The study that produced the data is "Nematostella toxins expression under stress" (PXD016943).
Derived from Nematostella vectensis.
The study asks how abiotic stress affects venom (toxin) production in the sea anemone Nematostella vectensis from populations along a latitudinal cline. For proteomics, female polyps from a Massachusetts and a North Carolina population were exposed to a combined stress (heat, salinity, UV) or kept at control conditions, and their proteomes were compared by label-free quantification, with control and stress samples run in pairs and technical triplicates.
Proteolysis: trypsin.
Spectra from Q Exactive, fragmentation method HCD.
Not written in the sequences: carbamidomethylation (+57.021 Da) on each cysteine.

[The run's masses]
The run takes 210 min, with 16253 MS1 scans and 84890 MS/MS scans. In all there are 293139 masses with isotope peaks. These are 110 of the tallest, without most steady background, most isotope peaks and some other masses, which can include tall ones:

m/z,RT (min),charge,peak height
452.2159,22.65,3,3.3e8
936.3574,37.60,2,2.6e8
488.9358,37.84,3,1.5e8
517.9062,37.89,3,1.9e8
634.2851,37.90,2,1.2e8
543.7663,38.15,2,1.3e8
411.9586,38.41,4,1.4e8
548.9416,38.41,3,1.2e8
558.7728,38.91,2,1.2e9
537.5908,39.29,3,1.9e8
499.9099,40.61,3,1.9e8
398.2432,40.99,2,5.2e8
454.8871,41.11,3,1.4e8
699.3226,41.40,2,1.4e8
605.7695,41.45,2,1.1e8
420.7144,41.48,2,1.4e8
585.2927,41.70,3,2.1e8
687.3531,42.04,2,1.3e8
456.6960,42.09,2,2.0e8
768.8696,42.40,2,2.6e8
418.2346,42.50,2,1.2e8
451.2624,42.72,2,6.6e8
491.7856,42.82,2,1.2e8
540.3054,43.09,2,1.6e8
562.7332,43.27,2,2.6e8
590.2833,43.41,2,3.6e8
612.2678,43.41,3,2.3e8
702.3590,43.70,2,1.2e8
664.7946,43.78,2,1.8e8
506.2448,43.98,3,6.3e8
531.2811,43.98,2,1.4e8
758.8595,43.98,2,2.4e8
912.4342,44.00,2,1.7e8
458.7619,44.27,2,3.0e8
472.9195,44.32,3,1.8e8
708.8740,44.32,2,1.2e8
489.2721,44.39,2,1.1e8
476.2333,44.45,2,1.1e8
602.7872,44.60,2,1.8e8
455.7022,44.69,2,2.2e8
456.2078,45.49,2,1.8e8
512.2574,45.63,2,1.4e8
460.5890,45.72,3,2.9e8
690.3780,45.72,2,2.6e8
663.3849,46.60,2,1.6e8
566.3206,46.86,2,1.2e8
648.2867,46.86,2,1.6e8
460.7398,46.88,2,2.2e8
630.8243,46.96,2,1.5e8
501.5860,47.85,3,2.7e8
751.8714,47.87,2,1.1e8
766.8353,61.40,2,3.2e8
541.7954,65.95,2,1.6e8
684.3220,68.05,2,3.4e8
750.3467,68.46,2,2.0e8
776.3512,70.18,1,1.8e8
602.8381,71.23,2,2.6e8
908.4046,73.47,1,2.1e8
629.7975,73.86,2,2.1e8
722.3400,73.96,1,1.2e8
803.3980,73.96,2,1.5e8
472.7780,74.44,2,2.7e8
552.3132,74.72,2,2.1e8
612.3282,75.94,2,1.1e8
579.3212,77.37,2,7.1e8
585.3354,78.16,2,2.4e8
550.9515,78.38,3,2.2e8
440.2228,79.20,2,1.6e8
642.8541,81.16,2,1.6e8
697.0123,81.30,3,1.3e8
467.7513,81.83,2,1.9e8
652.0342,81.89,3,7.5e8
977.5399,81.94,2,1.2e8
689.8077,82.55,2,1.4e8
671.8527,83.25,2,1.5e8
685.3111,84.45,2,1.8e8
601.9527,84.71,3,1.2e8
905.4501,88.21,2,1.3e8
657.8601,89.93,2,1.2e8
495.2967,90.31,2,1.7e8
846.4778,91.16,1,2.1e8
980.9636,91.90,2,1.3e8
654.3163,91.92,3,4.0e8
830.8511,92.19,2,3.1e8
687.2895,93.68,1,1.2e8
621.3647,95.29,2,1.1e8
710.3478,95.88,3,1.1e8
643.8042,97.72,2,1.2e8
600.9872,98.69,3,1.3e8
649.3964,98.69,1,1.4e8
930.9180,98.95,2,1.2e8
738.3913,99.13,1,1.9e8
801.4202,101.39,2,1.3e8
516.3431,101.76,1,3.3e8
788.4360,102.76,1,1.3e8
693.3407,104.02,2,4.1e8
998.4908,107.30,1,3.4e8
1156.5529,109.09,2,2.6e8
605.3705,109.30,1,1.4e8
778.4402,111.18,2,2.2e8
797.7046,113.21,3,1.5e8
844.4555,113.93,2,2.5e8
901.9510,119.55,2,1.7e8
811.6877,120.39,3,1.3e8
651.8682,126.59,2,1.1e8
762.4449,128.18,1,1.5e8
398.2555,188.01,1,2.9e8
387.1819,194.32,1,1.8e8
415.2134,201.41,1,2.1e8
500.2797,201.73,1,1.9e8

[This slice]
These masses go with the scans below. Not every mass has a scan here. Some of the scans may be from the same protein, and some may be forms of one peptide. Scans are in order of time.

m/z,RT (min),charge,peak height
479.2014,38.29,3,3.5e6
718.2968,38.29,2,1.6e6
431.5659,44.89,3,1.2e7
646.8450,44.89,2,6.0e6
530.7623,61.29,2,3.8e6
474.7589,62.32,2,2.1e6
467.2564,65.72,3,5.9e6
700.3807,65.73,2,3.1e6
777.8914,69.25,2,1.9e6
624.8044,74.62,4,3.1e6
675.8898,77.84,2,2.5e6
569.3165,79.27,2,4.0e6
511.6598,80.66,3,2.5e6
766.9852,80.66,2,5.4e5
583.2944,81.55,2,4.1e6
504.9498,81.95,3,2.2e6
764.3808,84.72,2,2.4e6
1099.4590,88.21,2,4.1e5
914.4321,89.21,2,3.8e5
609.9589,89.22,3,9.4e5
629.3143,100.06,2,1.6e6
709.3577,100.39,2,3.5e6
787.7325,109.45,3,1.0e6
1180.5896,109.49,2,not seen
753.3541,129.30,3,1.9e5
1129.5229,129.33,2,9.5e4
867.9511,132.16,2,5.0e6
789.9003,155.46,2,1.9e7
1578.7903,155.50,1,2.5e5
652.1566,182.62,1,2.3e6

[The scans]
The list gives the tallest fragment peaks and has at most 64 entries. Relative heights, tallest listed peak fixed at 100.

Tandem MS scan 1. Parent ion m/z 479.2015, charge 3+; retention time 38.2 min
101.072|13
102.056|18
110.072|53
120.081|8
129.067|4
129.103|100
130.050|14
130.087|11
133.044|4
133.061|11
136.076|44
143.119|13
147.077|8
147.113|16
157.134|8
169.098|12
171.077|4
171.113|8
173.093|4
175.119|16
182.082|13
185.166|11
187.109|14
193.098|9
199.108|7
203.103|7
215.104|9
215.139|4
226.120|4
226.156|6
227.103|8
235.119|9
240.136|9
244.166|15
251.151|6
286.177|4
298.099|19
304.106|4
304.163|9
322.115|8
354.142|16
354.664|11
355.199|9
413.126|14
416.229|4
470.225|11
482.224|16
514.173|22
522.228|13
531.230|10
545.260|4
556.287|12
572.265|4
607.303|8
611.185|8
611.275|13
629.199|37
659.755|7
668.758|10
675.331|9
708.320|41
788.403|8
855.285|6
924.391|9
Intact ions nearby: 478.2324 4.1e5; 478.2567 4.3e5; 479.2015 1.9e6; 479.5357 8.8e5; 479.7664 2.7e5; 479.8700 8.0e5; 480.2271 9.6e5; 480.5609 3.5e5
Annotated peaks: 182.082 = y1 +Y, 482.224 = y4 +KDG, 611.275 = y5 +E, 708.320 = y6 +P, 354.664 = y6^2+, 924.391 = y8 +TD, 531.230 = y9^2+ +H, 668.758 = y11^2+ +DC, 215.104 = b2 +VD, 522.228 = y9-H2O^2+, 659.755 = y11-H2O^2+, 187.109 = a2, 354.142 = internal-HTD, 355.199 = internal-PEK, 413.126 = internal-DCH, 470.225 = internal-DPEK, 514.173 = internal-DCHT, 102.056 = immonium E, 110.072 = immonium H, 133.044 = immonium C(cam), 136.076 = immonium Y
First choice: VDCHTDPEKDGY (confidence 99%)

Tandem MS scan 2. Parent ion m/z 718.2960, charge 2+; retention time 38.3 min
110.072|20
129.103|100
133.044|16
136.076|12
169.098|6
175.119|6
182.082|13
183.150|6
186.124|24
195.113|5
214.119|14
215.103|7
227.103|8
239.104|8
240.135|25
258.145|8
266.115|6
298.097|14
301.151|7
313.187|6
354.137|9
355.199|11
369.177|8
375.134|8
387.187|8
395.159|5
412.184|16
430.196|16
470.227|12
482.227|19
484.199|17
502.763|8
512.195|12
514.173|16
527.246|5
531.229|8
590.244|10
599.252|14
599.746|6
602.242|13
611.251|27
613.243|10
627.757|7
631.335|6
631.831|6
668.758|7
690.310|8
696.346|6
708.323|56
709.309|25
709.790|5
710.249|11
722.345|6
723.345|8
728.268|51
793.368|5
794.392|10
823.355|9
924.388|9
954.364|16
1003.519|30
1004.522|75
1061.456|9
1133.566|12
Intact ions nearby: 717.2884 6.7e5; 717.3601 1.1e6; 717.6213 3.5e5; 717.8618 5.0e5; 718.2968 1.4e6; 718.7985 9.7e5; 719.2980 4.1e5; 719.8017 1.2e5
The same neutral mass as scan 1, at another charge and at about the same time. The peaks in common include that scan's b2, y1, y4, y6, y8, y9^2+ and y11^2+.
Annotated peaks: 182.082 = y1 +Y, 239.104 = y2 +G, 482.227 = y4 +KD, 708.323 = y6 +PE, 823.355 = y7 +D, 412.184 = y7^2+, 924.388 = y8 +T, 1061.456 = y9 +H, 531.229 = y9^2+, 611.251 = y10^2+ +C, 668.758 = y11^2+ +D, 215.103 = b2 +VD, 375.134 = b3 +C, 512.195 = b4 +H, 613.243 = b5 +T, 728.268 = b6 +D, 954.364 = b8 +PE, 599.252 = b10^2+ +KD, 627.757 = b11^2+ +G, 690.310 = y6-H2O, 602.242 = y10-H2O^2+, 710.249 = b6-H2O, 590.244 = b10-H2O^2+, 484.199 = a4, 709.790 = parent-NH3^2+, 227.103 = internal-PE, 240.135 = internal-EK-H2O, 258.145 = internal-EK, 298.097 = internal-CH, 301.151 = internal-KDG, 355.199 = internal-PEK, 430.196 = internal-EKDG, 470.227 = internal-DPEK, 514.173 = internal-DCHT, 527.246 = internal-PEKDG, 110.072 = immonium H, 133.044 = immonium C(cam), 136.076 = immonium Y
First choice: VDCHTDPEKDGY (confidence 99%)

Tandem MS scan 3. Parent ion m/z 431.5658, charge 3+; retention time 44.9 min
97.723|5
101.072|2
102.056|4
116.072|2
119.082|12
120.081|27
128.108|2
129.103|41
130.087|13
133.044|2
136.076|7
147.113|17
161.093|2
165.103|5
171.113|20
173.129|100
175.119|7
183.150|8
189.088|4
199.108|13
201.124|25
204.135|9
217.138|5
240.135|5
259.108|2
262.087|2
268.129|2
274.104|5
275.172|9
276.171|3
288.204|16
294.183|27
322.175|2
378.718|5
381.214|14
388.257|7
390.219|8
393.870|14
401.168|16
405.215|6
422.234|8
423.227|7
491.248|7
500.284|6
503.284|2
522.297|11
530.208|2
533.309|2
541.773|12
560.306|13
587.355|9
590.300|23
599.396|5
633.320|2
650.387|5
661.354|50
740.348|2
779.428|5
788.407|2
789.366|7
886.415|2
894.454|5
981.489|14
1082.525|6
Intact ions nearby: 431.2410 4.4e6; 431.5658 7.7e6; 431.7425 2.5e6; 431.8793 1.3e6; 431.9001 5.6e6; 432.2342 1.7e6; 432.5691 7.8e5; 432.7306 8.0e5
Annotated peaks: 147.113 = y1 +K, 294.183 = y2 +F, 423.227 = y3 +E, 522.297 = y4 +V, 650.387 = y5 +K, 779.428 = y6 +E, 390.219 = y6^2+, 894.454 = y7 +D, 981.489 = y8 +S, 491.248 = y8^2+, 1082.525 = y9 +T, 541.773 = y9^2+, 590.300 = y10^2+ +P, 393.870 = y10^3+, 129.103 = y1-H2O, 130.087 = y1-NH3, 276.171 = y2-H2O, 405.215 = y3-H2O, 381.214 = b4-H2O, 183.150 = a2, 401.168 = internal-PTSD, 530.208 = internal-PTSDE, 102.056 = immonium E, 120.081 = immonium F
First choice: LPTSDEKVEFK (confidence 99%)

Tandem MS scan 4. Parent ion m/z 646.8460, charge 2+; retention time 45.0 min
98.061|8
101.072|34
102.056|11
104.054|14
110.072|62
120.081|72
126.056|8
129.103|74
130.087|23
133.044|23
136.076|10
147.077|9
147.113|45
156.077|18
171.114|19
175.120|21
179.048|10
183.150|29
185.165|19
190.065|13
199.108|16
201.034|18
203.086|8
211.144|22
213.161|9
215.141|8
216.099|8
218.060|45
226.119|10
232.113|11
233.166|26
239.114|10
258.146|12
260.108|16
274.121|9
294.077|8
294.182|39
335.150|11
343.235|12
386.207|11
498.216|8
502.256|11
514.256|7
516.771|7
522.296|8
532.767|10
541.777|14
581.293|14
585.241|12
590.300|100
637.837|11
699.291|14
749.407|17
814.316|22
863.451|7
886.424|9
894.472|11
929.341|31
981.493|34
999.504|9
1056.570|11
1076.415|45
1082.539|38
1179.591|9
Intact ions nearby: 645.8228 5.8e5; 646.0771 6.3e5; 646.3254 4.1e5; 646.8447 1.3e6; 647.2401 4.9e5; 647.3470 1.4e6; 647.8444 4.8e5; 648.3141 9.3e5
The same neutral mass as scan 3, at another charge and at about the same time. The peaks in common include scan 3's y1, y2, y4, y7, y8, y9, y9^2+ and y10^2+.
Annotated peaks: 147.113 = y1 +K, 294.182 = y2 +F, 522.296 = y4 +VE, 894.472 = y7 +DEK, 981.493 = y8 +S, 1082.539 = y9 +T, 541.777 = y9^2+, 1179.591 = y10 +P, 590.300 = y10^2+, 211.144 = b2 +LP, 514.256 = b5 +TSD, 999.504 = b9, 129.103 = y1-H2O, 130.087 = y1-NH3, 532.767 = y9-H2O^2+, 581.293 = y10-H2O^2+, 183.150 = a2, 637.837 = parent-H2O^2+, 102.056 = immonium E, 120.081 = immonium F
First choice: LPTSDEKVEFK (confidence 99%)

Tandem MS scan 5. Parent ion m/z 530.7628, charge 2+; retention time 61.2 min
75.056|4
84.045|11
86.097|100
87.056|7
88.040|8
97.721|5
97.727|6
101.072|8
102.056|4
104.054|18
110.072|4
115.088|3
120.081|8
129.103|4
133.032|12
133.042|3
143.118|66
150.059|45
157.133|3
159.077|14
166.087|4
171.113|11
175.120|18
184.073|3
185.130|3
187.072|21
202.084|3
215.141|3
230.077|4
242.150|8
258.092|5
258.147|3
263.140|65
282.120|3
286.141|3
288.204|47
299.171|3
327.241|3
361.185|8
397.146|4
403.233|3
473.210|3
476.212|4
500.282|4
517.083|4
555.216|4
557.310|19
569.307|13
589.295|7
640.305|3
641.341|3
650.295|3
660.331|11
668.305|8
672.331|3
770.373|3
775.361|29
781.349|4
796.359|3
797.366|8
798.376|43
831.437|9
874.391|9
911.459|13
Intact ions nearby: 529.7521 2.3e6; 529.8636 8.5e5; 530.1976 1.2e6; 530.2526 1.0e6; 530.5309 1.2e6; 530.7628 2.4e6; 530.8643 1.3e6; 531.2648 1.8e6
Annotated peaks: 150.059 = y1 +M, 263.140 = y2 +L, 831.437 = y7, 230.077 = b2 +ND, 473.210 = b4 +SR, 798.376 = b7 +PVE, 911.459 = b8 +L, 781.349 = b7-NH3, 87.056 = a1, 202.084 = a2, 770.373 = a7, 84.045 = immonium E-H2O, 86.097 = immonium L/I, 88.040 = immonium D, 102.056 = immonium E, 104.054 = immonium M
First choice: NDSRPVELM (confidence 90%)

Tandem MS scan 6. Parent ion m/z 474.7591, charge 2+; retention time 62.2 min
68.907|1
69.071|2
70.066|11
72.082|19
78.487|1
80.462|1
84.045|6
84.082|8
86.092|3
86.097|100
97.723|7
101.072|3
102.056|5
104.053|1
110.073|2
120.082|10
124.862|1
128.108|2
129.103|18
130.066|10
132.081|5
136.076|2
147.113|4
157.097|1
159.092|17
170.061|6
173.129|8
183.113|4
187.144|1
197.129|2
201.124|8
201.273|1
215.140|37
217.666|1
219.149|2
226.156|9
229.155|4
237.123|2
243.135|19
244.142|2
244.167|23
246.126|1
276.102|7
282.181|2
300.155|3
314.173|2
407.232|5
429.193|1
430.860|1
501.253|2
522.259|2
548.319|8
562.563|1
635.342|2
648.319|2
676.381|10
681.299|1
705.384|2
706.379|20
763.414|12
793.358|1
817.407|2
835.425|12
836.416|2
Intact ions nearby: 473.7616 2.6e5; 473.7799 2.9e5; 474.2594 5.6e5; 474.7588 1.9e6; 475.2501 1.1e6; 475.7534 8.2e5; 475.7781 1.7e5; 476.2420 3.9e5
Annotated peaks: 147.113 = y1 +K, 244.167 = y2 +P, 407.232 = y3 +Y, 522.259 = y4 +D, 635.342 = y5 +L, 706.379 = y6 +A, 835.425 = y7 +E, 243.135 = b2 +IE, 314.173 = b3 +A, 129.103 = y1-H2O, 226.156 = y2-H2O, 817.407 = y7-H2O, 215.140 = a2, 300.155 = internal-ALD, 70.066 = immonium P, 84.045 = immonium E-H2O, 84.082 = immonium K-NH3, 86.097 = immonium L/I, 102.056 = immonium E, 136.076 = immonium Y
First choice: IEALDYPK (confidence 99%)

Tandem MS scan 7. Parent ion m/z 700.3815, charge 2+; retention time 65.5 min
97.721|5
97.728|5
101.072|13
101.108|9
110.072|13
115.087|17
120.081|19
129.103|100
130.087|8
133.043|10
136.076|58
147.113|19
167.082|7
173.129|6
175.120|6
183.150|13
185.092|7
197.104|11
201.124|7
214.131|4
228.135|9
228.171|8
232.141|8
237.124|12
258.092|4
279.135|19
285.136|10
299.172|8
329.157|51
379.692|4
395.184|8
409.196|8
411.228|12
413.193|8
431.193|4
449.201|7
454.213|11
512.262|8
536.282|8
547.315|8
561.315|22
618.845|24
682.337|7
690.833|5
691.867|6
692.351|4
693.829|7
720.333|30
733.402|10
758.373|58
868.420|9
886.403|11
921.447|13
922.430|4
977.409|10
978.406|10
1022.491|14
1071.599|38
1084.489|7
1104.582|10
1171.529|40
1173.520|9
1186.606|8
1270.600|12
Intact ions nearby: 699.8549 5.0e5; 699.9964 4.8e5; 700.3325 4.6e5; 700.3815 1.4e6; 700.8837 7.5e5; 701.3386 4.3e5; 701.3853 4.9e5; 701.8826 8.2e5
Annotated peaks: 279.135 = y2 +PY, 733.402 = y6, 1071.599 = y9 +PLQ, 214.131 = b2 +GR, 329.157 = b3 +D, 561.315 = b10^2+, 197.104 = b2-NH3, 691.867 = parent-NH3^2+, 299.172 = internal-LQG, 101.072 = immonium Q, 136.076 = immonium Y
First choice: GRDPLQGIQRPY (confidence 25%); alternatively other (confidence 75%)

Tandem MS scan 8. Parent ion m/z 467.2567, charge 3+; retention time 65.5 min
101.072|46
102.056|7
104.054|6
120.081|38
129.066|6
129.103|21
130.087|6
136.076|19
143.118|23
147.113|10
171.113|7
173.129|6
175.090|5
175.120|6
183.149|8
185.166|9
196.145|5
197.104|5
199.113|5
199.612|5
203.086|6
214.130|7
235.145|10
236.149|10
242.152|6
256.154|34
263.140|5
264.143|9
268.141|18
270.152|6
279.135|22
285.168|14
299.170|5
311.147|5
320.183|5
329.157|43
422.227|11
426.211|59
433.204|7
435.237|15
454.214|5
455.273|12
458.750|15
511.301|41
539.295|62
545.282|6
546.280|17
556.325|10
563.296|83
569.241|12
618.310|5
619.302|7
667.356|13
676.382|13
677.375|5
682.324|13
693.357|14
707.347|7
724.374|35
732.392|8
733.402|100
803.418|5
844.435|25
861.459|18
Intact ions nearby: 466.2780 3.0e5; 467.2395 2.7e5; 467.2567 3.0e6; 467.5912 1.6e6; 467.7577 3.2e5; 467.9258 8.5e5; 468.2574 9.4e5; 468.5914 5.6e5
Annotated peaks: 279.135 = y2 +PY, 435.237 = y3 +R, 563.296 = y4 +Q, 676.382 = y5 +I, 733.402 = y6 +G, 861.459 = y7 +Q, 214.130 = b2 +GR, 329.157 = b3 +D, 426.211 = b4 +P, 539.295 = b5 +L, 270.152 = b5^2+, 667.356 = b6 +Q, 724.374 = b7 +G, 545.282 = y4-H2O, 844.435 = y7-NH3, 197.104 = b2-NH3, 311.147 = b3-H2O, 707.347 = b7-NH3, 511.301 = a5, 143.118 = internal-GI-CO, 171.113 = internal-GI, 242.152 = internal-LQ, 285.168 = internal-QR, 299.170 = internal-LQG, 455.273 = internal-GIQR, 101.072 = immonium Q, 136.076 = immonium Y
First choice: GRDPLQGIQRPY (confidence 99%)

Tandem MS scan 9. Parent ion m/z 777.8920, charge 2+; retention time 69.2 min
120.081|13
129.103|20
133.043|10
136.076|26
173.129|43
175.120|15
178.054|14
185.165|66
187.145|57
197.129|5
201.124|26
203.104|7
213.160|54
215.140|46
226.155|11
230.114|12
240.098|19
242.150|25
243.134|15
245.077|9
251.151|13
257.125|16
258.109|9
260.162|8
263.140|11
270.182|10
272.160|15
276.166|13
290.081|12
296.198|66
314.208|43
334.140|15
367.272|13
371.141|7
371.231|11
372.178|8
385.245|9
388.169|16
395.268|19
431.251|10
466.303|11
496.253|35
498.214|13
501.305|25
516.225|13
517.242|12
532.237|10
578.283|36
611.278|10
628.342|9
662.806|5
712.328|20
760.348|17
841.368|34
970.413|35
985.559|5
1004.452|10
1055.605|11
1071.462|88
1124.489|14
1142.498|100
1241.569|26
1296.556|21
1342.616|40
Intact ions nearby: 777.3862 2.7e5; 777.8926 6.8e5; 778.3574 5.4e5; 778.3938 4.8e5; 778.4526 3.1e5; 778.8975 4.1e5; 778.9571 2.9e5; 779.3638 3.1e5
Annotated peaks: 175.120 = y1 +R, 276.166 = y2 +T, 496.253 = y4 +GY, 611.278 = y5 +D, 712.328 = y6 +T, 841.368 = y7 +E, 970.413 = y8 +E, 1071.462 = y9 +T, 1142.498 = y10 +A, 1241.569 = y11 +V, 1342.616 = y12 +T, 213.160 = b2 +VL, 314.208 = b3 +T, 1124.489 = y10-H2O, 662.806 = y12-H2O^2+, 296.198 = b3-H2O, 395.268 = b4-H2O, 466.303 = b5-H2O, 185.165 = a2, 173.129 = internal-TV-CO, 187.145 = internal-LT-CO, 197.129 = internal-LT-H2O, 201.124 = internal-TV, 215.140 = internal-LT, 272.160 = internal-TVA, 385.245 = internal-LTVA, 136.076 = immonium Y
First choice: VLTVATEETDGYTR (confidence 99%)

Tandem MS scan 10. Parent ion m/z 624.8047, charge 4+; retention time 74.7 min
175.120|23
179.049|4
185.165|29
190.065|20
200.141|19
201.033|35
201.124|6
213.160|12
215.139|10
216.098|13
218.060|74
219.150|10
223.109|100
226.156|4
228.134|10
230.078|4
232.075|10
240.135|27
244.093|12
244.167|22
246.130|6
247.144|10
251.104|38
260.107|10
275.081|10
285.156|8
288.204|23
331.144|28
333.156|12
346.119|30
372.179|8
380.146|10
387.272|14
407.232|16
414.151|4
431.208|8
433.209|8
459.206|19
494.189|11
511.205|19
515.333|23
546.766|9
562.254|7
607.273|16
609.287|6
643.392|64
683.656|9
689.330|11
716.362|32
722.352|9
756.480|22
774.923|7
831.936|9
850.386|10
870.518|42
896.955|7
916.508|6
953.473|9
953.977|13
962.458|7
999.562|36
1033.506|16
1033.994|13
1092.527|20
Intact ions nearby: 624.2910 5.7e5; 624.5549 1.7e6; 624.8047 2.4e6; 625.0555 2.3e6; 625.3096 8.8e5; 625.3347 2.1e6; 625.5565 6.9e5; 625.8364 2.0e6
Annotated peaks: 244.167 = y2 +PK, 407.232 = y3 +Y, 609.287 = y5 +SD, 1092.527 = y9, 546.766 = y9^2+, 831.936 = y14^2+, 953.473 = y16^2+ +NE, 1033.506 = y17^2+ +C, 689.330 = y17^3+, 722.352 = y18^3+ +V, 218.060 = b2 +GC, 331.144 = b3 +L, 226.156 = y2-H2O, 190.065 = a2, 953.977 = y16^2+ 13C
First choice: GCLVCNEDTIKLPEKESDYPK as its M+1 isotope (confidence 80%); alternatively GCLVCN(+0.98)EDTIKLPEKESDYPK (confidence 5%)
Deamidation and a 13C precursor both add about 1 Da.

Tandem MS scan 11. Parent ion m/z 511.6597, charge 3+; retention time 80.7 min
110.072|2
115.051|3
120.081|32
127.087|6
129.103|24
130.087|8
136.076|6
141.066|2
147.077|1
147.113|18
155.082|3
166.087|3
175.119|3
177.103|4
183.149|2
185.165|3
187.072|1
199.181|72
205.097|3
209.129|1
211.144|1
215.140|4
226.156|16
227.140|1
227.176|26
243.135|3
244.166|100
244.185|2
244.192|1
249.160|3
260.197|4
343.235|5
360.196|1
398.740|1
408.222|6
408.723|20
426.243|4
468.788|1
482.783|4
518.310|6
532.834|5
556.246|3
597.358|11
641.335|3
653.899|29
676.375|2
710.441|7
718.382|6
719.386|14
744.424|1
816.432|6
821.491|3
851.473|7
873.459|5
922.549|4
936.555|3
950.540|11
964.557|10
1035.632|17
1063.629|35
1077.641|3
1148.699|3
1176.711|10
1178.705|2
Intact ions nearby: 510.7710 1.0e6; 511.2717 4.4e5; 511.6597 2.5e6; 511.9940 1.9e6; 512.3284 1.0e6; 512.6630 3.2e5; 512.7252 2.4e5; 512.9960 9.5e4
Annotated peaks: 147.113 = y1 +K, 244.166 = y2 +P, 343.235 = y3 +V, 532.834 = y9^2+, 653.899 = y11^2+ +IE, 710.441 = y12^2+ +L, 227.176 = b2 +LL, 597.358 = b5 +IEQ, 964.557 = b8 +NRP, 482.783 = b8^2+, 1077.641 = b9 +L, 129.103 = y1-H2O, 130.087 = y1-NH3, 226.156 = y2-H2O, 227.140 = y2-NH3, 199.181 = a2, 183.149 = internal-PL-CO, 211.144 = internal-PL, 215.140 = internal-IE-CO, 243.135 = internal-IE
First choice: LLIEQNRPLLVPK (confidence 99%)

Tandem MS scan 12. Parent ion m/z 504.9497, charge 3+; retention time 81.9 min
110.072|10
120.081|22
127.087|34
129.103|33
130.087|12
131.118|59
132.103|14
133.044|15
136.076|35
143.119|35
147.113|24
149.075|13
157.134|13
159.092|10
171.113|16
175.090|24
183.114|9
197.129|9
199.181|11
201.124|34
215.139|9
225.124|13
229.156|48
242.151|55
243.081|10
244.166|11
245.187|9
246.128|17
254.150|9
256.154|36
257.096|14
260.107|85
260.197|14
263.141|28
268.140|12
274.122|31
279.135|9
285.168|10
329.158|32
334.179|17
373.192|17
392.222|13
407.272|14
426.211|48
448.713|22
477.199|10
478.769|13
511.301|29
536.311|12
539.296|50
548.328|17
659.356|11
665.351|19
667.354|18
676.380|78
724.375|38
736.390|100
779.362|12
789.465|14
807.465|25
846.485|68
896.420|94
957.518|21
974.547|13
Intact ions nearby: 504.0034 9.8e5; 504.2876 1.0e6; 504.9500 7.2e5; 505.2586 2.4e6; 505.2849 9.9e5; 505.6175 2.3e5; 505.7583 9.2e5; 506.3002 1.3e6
Relative to scan 8, the neutral mass is about 113.08 Da heavier. Recurring here: that scan's b3, b4, b5, b6 and b7. Moved by the same mass: that scan's y2 to 392.222 (y3 here), y4 to 676.380 (y5 here), y5 to 789.465 (y6 here), y6 to 846.485 (y7 here), y7 to 974.547 (y8 here).
Annotated peaks: 132.103 = y1 +L, 392.222 = y3 +PY, 676.380 = y5 +QR, 789.465 = y6 +I, 846.485 = y7 +G, 974.547 = y8 +Q, 329.158 = b3 +GRD, 426.211 = b4 +P, 539.296 = b5 +L, 667.354 = b6 +Q, 334.179 = b6^2+, 724.375 = b7 +G, 659.356 = y5-NH3, 957.518 = y8-NH3, 511.301 = a5, 136.076 = immonium Y
First choice: GRDPLQGIQRPYL (confidence 99%)

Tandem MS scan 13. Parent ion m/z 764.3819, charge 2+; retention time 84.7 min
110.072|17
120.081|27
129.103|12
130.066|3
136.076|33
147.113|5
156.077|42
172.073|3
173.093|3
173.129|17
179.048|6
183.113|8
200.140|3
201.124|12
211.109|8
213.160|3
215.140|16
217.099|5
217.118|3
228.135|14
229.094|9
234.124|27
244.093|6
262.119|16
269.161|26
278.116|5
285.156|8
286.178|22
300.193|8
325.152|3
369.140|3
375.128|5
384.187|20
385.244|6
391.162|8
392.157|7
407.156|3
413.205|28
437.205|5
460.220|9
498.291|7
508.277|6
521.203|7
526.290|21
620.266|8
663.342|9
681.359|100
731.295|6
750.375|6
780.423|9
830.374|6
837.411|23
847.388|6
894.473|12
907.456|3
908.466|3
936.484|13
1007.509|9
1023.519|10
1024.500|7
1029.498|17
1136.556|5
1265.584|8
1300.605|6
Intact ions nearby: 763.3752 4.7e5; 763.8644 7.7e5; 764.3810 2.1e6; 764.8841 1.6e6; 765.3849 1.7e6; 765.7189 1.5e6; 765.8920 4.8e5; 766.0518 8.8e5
Annotated peaks: 156.077 = y1 +H, 269.161 = y2 +I, 384.187 = y3 +D, 681.359 = y6 +PTV, 780.423 = y7 +V, 894.473 = y8 +N, 1023.519 = y9 +E, 1300.605 = y12 +GGY, 228.135 = b2 +LN, 285.156 = b3 +G, 847.388 = b8, 663.342 = y6-H2O, 211.109 = b2-NH3, 325.152 = b4-NH3, 731.295 = b7-NH3, 830.374 = b8-NH3, 200.140 = a2, 172.073 = internal-NG, 173.129 = internal-TV-CO, 183.113 = internal-TV-H2O, 201.124 = internal-TV, 229.094 = internal-NGG, 244.093 = internal-EN, 278.116 = internal-GGY, 392.157 = internal-NGGY, 407.156 = internal-YEN, 413.205 = internal-PTVD, 526.290 = internal-PTVDI, 110.072 = immonium H, 136.076 = immonium Y
First choice: LNGGYENVPTVDIH (confidence 99%)

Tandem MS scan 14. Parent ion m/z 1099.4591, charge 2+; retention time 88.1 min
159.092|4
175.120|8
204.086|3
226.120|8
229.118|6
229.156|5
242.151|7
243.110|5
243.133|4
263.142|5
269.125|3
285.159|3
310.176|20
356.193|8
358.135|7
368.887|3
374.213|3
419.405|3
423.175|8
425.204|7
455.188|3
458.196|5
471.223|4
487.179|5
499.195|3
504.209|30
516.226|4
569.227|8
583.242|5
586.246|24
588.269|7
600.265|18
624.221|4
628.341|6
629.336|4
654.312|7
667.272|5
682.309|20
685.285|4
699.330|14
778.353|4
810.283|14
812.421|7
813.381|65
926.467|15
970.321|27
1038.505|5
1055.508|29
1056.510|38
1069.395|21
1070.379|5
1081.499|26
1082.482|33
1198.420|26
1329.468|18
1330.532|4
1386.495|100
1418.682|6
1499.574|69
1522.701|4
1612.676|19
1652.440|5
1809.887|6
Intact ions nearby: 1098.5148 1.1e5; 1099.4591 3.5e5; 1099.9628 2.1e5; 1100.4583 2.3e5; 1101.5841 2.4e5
Annotated peaks: 175.120 = y1 +R, 624.221 = y4 +CCE, 810.283 = y6 +GE, 970.321 = y7 +C, 1069.395 = y8 +V, 1198.420 = y9 +E, 1329.468 = y10 +M, 1386.495 = y11 +G, 1499.574 = y12 +I, 1612.676 = y13 +I, 229.118 = b2 +VE, 458.196 = b4 +DN, 586.246 = b5 +Q, 699.330 = b6 +I, 812.421 = b7 +I, 569.227 = b5-NH3, 682.309 = b6-NH3, 242.151 = internal-QI, 243.110 = internal-NQ, 356.193 = internal-NQI, 358.135 = internal-DNQ, 471.223 = internal-DNQI, 487.179 = internal-EDNQ
First choice: VEDNQIIGMEVCGECCER (confidence 99%)

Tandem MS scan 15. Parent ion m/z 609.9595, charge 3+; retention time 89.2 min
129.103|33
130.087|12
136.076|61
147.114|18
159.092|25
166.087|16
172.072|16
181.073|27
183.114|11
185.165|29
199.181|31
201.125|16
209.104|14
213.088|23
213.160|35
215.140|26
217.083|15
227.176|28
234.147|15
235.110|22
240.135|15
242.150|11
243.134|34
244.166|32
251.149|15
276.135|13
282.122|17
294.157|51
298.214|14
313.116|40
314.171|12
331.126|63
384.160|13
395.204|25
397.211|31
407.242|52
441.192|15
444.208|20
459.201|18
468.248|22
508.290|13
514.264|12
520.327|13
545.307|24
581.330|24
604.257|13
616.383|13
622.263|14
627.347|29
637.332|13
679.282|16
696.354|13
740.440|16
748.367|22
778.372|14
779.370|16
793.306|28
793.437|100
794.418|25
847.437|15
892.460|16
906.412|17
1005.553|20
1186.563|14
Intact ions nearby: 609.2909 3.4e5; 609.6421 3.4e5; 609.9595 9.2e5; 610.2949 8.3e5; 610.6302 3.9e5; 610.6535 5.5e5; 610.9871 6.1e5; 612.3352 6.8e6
Annotated peaks: 147.114 = y1 +K, 234.147 = y2 +S, 468.248 = y4 +SF, 581.330 = y5 +L, 696.354 = y6 +D, 397.211 = y7^2+ +P, 209.104 = b2 +HA, 459.201 = b4 +YS, 622.263 = b5 +Y, 679.282 = b6 +G, 906.412 = b8 +NL, 129.103 = y1-H2O, 130.087 = y1-NH3, 441.192 = b4-H2O, 604.257 = b5-H2O, 136.076 = immonium Y
First choice: HAYSYGNLEPDLSFSK (confidence 99%)

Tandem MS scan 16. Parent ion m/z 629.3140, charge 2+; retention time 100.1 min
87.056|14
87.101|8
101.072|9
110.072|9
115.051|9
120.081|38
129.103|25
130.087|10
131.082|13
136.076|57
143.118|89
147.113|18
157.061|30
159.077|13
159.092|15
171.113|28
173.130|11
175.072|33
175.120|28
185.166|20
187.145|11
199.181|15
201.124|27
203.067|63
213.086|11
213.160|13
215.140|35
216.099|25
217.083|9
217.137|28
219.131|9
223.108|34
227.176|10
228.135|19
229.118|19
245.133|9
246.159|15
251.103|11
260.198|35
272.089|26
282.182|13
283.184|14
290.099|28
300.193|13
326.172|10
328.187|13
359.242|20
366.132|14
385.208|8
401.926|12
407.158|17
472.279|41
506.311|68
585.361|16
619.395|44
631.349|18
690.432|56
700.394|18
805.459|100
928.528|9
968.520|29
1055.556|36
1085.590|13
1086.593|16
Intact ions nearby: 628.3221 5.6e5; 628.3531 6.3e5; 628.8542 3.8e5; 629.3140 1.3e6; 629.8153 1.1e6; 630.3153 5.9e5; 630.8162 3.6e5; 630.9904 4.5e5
Annotated peaks: 175.120 = y1 +R, 246.159 = y2 +A, 359.242 = y3 +L, 506.311 = y4 +F, 619.395 = y5 +I, 690.432 = y6 +A, 805.459 = y7 +D, 968.520 = y8 +Y, 1055.556 = y9 +S, 203.067 = b2 +SD, 290.099 = b3 +S, 272.089 = b3-H2O, 175.072 = a2, 223.108 = internal-SY-CO, 251.103 = internal-SY, 366.132 = internal-DSY, 120.081 = immonium F, 136.076 = immonium Y
First choice: SDSYDAIFLAR (confidence 99%)

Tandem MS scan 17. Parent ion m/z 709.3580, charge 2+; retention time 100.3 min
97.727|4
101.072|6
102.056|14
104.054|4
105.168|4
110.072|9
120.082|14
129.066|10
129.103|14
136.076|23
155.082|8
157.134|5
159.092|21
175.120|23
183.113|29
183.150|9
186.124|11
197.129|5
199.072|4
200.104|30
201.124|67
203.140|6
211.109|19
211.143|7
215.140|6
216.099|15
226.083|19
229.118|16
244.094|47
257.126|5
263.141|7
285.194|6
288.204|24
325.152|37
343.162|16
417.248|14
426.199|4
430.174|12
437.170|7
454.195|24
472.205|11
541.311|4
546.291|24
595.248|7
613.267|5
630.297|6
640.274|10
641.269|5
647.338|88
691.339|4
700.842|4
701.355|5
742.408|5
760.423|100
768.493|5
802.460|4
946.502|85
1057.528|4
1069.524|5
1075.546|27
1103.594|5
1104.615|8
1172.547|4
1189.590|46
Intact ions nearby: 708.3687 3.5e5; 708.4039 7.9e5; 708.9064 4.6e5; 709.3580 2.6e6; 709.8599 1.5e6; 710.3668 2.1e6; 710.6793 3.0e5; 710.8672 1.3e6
Annotated peaks: 175.120 = y1 +R, 288.204 = y2 +I, 417.248 = y3 +E, 546.291 = y4 +E, 647.338 = y5 +T, 760.423 = y6 +L, 946.502 = y7 +W, 1075.546 = y8 +E, 1189.590 = y9 +N, 229.118 = b2 +EV, 343.162 = b3 +N, 472.205 = b4 +E, 742.408 = y6-H2O, 1057.528 = y8-H2O, 211.109 = b2-H2O, 325.152 = b3-H2O, 454.195 = b4-H2O, 640.274 = b5-H2O, 102.056 = a1, 201.124 = a2, 700.842 = parent-NH3^2+, 197.129 = internal-LT-H2O, 215.140 = internal-LT, 216.099 = internal-NE-CO, 226.083 = internal-NE-H2O, 244.094 = internal-NE, 430.174 = internal-NEW, 159.092 = immonium W
First choice: EVNEWLTEEIR (confidence 99%)

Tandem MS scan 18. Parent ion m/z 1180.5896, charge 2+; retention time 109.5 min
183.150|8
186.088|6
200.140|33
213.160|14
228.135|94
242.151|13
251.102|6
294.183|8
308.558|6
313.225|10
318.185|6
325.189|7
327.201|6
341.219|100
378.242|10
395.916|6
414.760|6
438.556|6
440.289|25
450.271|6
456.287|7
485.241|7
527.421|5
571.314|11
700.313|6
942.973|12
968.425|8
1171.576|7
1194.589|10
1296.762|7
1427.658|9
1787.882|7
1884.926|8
Annotated peaks: 294.183 = y2 +FK, 450.271 = y4 +GV, 968.425 = y8, 1194.589 = y10 +II, 1787.882 = y15, 1884.926 = y16 +P, 942.973 = y16^2+, 242.151 = b2 +IQ, 1171.576 = parent-H2O^2+
First choice: IQSFPIDEHVIIECNDGVFK (confidence 90%)

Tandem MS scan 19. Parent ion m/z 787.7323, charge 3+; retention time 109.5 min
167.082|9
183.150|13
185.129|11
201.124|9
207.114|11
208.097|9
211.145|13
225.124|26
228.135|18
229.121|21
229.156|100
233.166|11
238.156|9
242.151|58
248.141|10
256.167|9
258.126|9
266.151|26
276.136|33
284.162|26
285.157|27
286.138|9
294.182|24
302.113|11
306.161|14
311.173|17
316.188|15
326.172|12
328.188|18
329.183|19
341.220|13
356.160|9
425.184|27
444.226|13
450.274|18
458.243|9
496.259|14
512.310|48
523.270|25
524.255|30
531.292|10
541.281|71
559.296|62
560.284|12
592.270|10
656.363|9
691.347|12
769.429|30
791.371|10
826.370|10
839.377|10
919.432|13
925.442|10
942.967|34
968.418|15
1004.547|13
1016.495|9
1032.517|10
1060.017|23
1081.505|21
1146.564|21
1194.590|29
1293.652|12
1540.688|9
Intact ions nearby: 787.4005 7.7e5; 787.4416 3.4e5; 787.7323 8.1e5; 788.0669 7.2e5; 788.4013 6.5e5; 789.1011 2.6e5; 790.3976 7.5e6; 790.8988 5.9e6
Annotated peaks: 294.182 = y2 +FK, 450.274 = y4 +GV, 839.377 = y7 +CND, 968.418 = y8 +E, 1081.505 = y9 +I, 1194.590 = y10 +I, 1293.652 = y11 +V, 942.967 = y16^2+, 1016.495 = y17^2+ +F, 1060.017 = y18^2+ +S, 242.151 = b2 +IQ, 329.183 = b3 +S, 225.124 = b2-NH3, 311.173 = b3-H2O, 458.243 = b4-H2O, 326.172 = internal-PID, 691.347 = internal-PIDEHV
First choice: IQSFPIDEHVIIECNDGVFK as its M+1 isotope (confidence 99%)

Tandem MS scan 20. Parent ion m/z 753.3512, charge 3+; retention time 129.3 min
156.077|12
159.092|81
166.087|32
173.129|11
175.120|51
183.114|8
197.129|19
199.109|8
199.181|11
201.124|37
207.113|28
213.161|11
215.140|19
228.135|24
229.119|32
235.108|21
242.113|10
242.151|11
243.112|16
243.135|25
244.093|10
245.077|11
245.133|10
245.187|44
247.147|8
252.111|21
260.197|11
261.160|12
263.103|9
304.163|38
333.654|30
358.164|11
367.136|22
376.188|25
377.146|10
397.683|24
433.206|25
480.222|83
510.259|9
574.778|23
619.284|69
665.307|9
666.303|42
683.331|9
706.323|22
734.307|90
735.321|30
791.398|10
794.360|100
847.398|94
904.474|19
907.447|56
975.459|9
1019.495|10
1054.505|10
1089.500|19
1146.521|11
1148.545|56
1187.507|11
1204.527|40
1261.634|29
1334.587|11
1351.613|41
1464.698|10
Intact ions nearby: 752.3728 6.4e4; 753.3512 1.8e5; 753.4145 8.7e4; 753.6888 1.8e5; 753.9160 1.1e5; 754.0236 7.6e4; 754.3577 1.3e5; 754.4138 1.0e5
Annotated peaks: 175.120 = y1 +R, 304.163 = y2 +E, 433.206 = y3 +E, 619.284 = y4 +W, 734.307 = y5 +D, 847.398 = y6 +I, 975.459 = y7 +Q, 1089.500 = y8 +N, 1204.527 = y9 +D, 1351.613 = y10 +F, 1464.698 = y11 +I, 252.111 = b2 +HN, 367.136 = b3 +D, 480.222 = b4 +L, 666.303 = b5 +W, 333.654 = b5^2+, 794.360 = b6 +Q, 397.683 = b6^2+, 907.447 = b7 +I, 1054.505 = b8 +F, 706.323 = b11^2+ +DNQ, 1187.507 = y9-NH3, 1334.587 = y10-NH3, 201.124 = internal-DL-CO, 229.119 = internal-DL, 235.108 = internal-FD-CO, 242.151 = internal-QI, 243.112 = internal-NQ, 261.160 = internal-IF, 263.103 = internal-FD, 376.188 = internal-IFD, 377.146 = internal-FDN, 159.092 = immonium W
First choice: HNDLWQIFDNQIDWEER (confidence 99%)

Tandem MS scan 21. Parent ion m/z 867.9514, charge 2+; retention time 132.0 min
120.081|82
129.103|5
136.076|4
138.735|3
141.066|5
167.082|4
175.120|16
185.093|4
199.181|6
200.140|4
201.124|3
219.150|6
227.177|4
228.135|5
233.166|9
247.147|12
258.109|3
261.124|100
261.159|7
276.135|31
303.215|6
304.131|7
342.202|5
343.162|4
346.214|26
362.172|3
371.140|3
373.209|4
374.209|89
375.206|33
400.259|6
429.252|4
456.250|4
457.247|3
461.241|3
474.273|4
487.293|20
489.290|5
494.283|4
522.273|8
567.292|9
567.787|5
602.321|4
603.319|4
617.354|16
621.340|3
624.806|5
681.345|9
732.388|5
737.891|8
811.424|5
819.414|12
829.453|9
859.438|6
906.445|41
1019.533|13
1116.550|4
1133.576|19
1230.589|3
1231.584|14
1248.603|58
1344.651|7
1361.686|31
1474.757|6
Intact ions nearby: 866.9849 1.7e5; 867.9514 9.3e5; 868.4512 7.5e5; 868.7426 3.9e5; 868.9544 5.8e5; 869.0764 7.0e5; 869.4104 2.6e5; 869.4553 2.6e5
Annotated peaks: 175.120 = y1 +R, 303.215 = y2 +K, 617.354 = y4 +QW, 732.388 = y5 +D, 819.414 = y6 +S, 906.445 = y7 +S, 1019.533 = y8 +L, 1133.576 = y9 +N, 567.292 = y9^2+, 1248.603 = y10 +D, 624.806 = y10^2+, 1361.686 = y11 +I, 681.345 = y11^2+, 737.891 = y12^2+ +L, 811.424 = y13^2+ +F, 261.124 = b2 +(+42.01)-AF, 374.209 = b3 +L, 487.293 = b4 +I, 602.321 = b5 +D, 829.453 = b7 +NL, 1116.550 = y9-NH3, 1230.589 = y10-H2O, 1231.584 = y10-NH3, 1344.651 = y11-NH3, 346.214 = a3, 859.438 = parent-NH3^2+, 199.181 = internal-LI-CO, 200.140 = internal-NL-CO, 201.124 = internal-LS, 227.177 = internal-LI, 228.135 = internal-NL, 233.166 = internal-FL-CO, 261.159 = internal-FL, 342.202 = internal-LID, 343.162 = internal-IDN, 456.250 = internal-LIDN, 120.081 = immonium F
First choice: (+42.01)-AFLIDNLSSDQWKR (confidence 99%)

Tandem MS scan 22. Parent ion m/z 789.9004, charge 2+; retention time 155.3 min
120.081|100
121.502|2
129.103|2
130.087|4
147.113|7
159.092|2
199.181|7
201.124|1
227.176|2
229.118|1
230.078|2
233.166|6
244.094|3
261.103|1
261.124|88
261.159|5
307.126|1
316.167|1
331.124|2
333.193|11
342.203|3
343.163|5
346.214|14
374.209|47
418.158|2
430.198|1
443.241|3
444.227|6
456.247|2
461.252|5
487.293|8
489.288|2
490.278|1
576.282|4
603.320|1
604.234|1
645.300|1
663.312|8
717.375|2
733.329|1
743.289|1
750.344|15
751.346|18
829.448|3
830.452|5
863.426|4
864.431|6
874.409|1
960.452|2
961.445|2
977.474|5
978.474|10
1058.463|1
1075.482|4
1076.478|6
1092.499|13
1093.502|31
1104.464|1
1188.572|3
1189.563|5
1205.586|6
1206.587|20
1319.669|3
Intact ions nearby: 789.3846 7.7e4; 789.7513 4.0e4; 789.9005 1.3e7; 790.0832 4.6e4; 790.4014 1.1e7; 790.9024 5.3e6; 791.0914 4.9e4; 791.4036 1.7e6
Compared with scan 21, this peptide measures about 156.10 Da lighter. Recurring here: that scan's b2, b3, b4 and b7. Moved by the same mass: scan 21's y2 to 147.113 (y1 here), y4 to 461.252 (y3 here), y5 to 576.282 (y4 here), y6 to 663.312 (y5 here), y7 to 750.344 (y6 here).
Annotated peaks: 147.113 = y1 +K, 333.193 = y2 +W, 461.252 = y3 +Q, 576.282 = y4 +D, 663.312 = y5 +S, 750.344 = y6 +S, 863.426 = y7 +L, 977.474 = y8 +N, 1092.499 = y9 +D, 1205.586 = y10 +I, 261.124 = b2 +(+42.01)-AF, 374.209 = b3 +L, 487.293 = b4 +I, 829.448 = b7 +DNL, 129.103 = y1-H2O, 130.087 = y1-NH3, 316.167 = y2-NH3, 443.241 = y3-H2O, 444.227 = y3-NH3, 645.300 = y5-H2O, 960.452 = y8-NH3, 1075.482 = y9-NH3, 346.214 = a3, 199.181 = internal-LI-CO, 201.124 = internal-LS, 227.176 = internal-LI, 229.118 = internal-ID, 230.078 = internal-DN, 233.166 = internal-FL-CO, 244.094 = internal-DQ, 261.159 = internal-FL, 331.124 = internal-SDQ, 342.203 = internal-LID, 343.163 = internal-IDN, 418.158 = internal-SSDQ, 430.198 = internal-DNLS, 456.247 = internal-LIDN, 120.081 = immonium F, 159.092 = immonium W
First choice: (+42.01)-AFLIDNLSSDQWK (confidence 99%)

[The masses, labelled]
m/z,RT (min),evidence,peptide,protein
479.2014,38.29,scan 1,VDCHTDPEKDGY,Uncharacterized protein (A7SA07)
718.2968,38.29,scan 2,VDCHTDPEKDGY,Uncharacterized protein (A7SA07)
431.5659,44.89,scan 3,LPTSDEKVEFK,Uncharacterized protein (A7SA07)
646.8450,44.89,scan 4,LPTSDEKVEFK,Uncharacterized protein (A7SA07)
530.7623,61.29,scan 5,NDSRPVELM,Uncharacterized protein (A7SA07)
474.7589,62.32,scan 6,IEALDYPK,Fe2OG dioxygenase domain-containing protein (A7S477)
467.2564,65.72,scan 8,GRDPLQGIQRPY,Uncharacterized protein (A7SA07)
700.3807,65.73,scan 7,GRDPLQGIQRPY (only a guess),"Uncharacterized protein (A7SA07), if the peptide is right"
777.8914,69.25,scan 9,VLTVATEETDGYTR,Fe2OG dioxygenase domain-containing protein (A7S477)
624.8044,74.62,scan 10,GCLVCNEDTIKLPEKESDYPK as its M+1 isotope (uncertain),Fe2OG dioxygenase domain-containing protein (A7S477)
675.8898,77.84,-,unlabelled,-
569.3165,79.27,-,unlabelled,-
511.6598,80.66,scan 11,LLIEQNRPLLVPK,Fe2OG dioxygenase domain-containing protein (A7S477)
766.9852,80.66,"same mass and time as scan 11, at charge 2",LLIEQNRPLLVPK,Fe2OG dioxygenase domain-containing protein (A7S477)
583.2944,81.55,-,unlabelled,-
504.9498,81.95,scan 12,GRDPLQGIQRPYL,Uncharacterized protein (A7SA07)
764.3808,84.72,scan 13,LNGGYENVPTVDIH,Fe2OG dioxygenase domain-containing protein (A7S477)
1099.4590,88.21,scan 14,VEDNQIIGMEVCGECCER,Uncharacterized protein (A7SA07)
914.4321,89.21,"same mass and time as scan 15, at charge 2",HAYSYGNLEPDLSFSK,Fe2OG dioxygenase domain-containing protein (A7S477)
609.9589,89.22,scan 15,HAYSYGNLEPDLSFSK,Fe2OG dioxygenase domain-containing protein (A7S477)
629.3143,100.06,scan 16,SDSYDAIFLAR,Fe2OG dioxygenase domain-containing protein (A7S477)
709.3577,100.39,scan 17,EVNEWLTEEIR,Fe2OG dioxygenase domain-containing protein (A7S477)
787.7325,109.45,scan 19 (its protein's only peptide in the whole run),IQSFPIDEHVIIECNDGVFK as its M+1 isotope,Guanidinoacetate N-methyltransferase (A7RQ42) (rests on one peptide)
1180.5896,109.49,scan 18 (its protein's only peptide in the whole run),IQSFPIDEHVIIECNDGVFK,Guanidinoacetate N-methyltransferase (A7RQ42) (rests on one peptide)
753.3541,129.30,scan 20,HNDLWQIFDNQIDWEER,Fe2OG dioxygenase domain-containing protein (A7S477)
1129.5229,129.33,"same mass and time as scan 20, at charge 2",HNDLWQIFDNQIDWEER,Fe2OG dioxygenase domain-containing protein (A7S477)
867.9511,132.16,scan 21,(+42.01)-AFLIDNLSSDQWKR,Uncharacterized protein (A7SA07)
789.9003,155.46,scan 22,(+42.01)-AFLIDNLSSDQWK,Uncharacterized protein (A7SA07)
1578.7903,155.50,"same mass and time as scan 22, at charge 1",(+42.01)-AFLIDNLSSDQWK,Uncharacterized protein (A7SA07)
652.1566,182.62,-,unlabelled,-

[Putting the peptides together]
- Scans 1, 2, 3, 4, 5, 8, 12, 14, 21 and 22: 8 peptides of Uncharacterized protein (NEMVEDRAFT_v1g243872, A7SA07). These scans cover residues 2-27, 36-46, 54-62, 68-80 and 82-99 of its 100 residues. Scan 7 may belong here too.
- Scans 6, 9, 10, 11, 13, 15, 16, 17 and 20: 9 peptides of Fe2OG dioxygenase domain-containing protein (NEMVEDRAFT_v1g234891, A7S477). These scans cover residues 38-51, 108-118, 275-295, 316-323, 340-350, 397-409, 469-484, 516-532 and 591-604 of its 729 residues.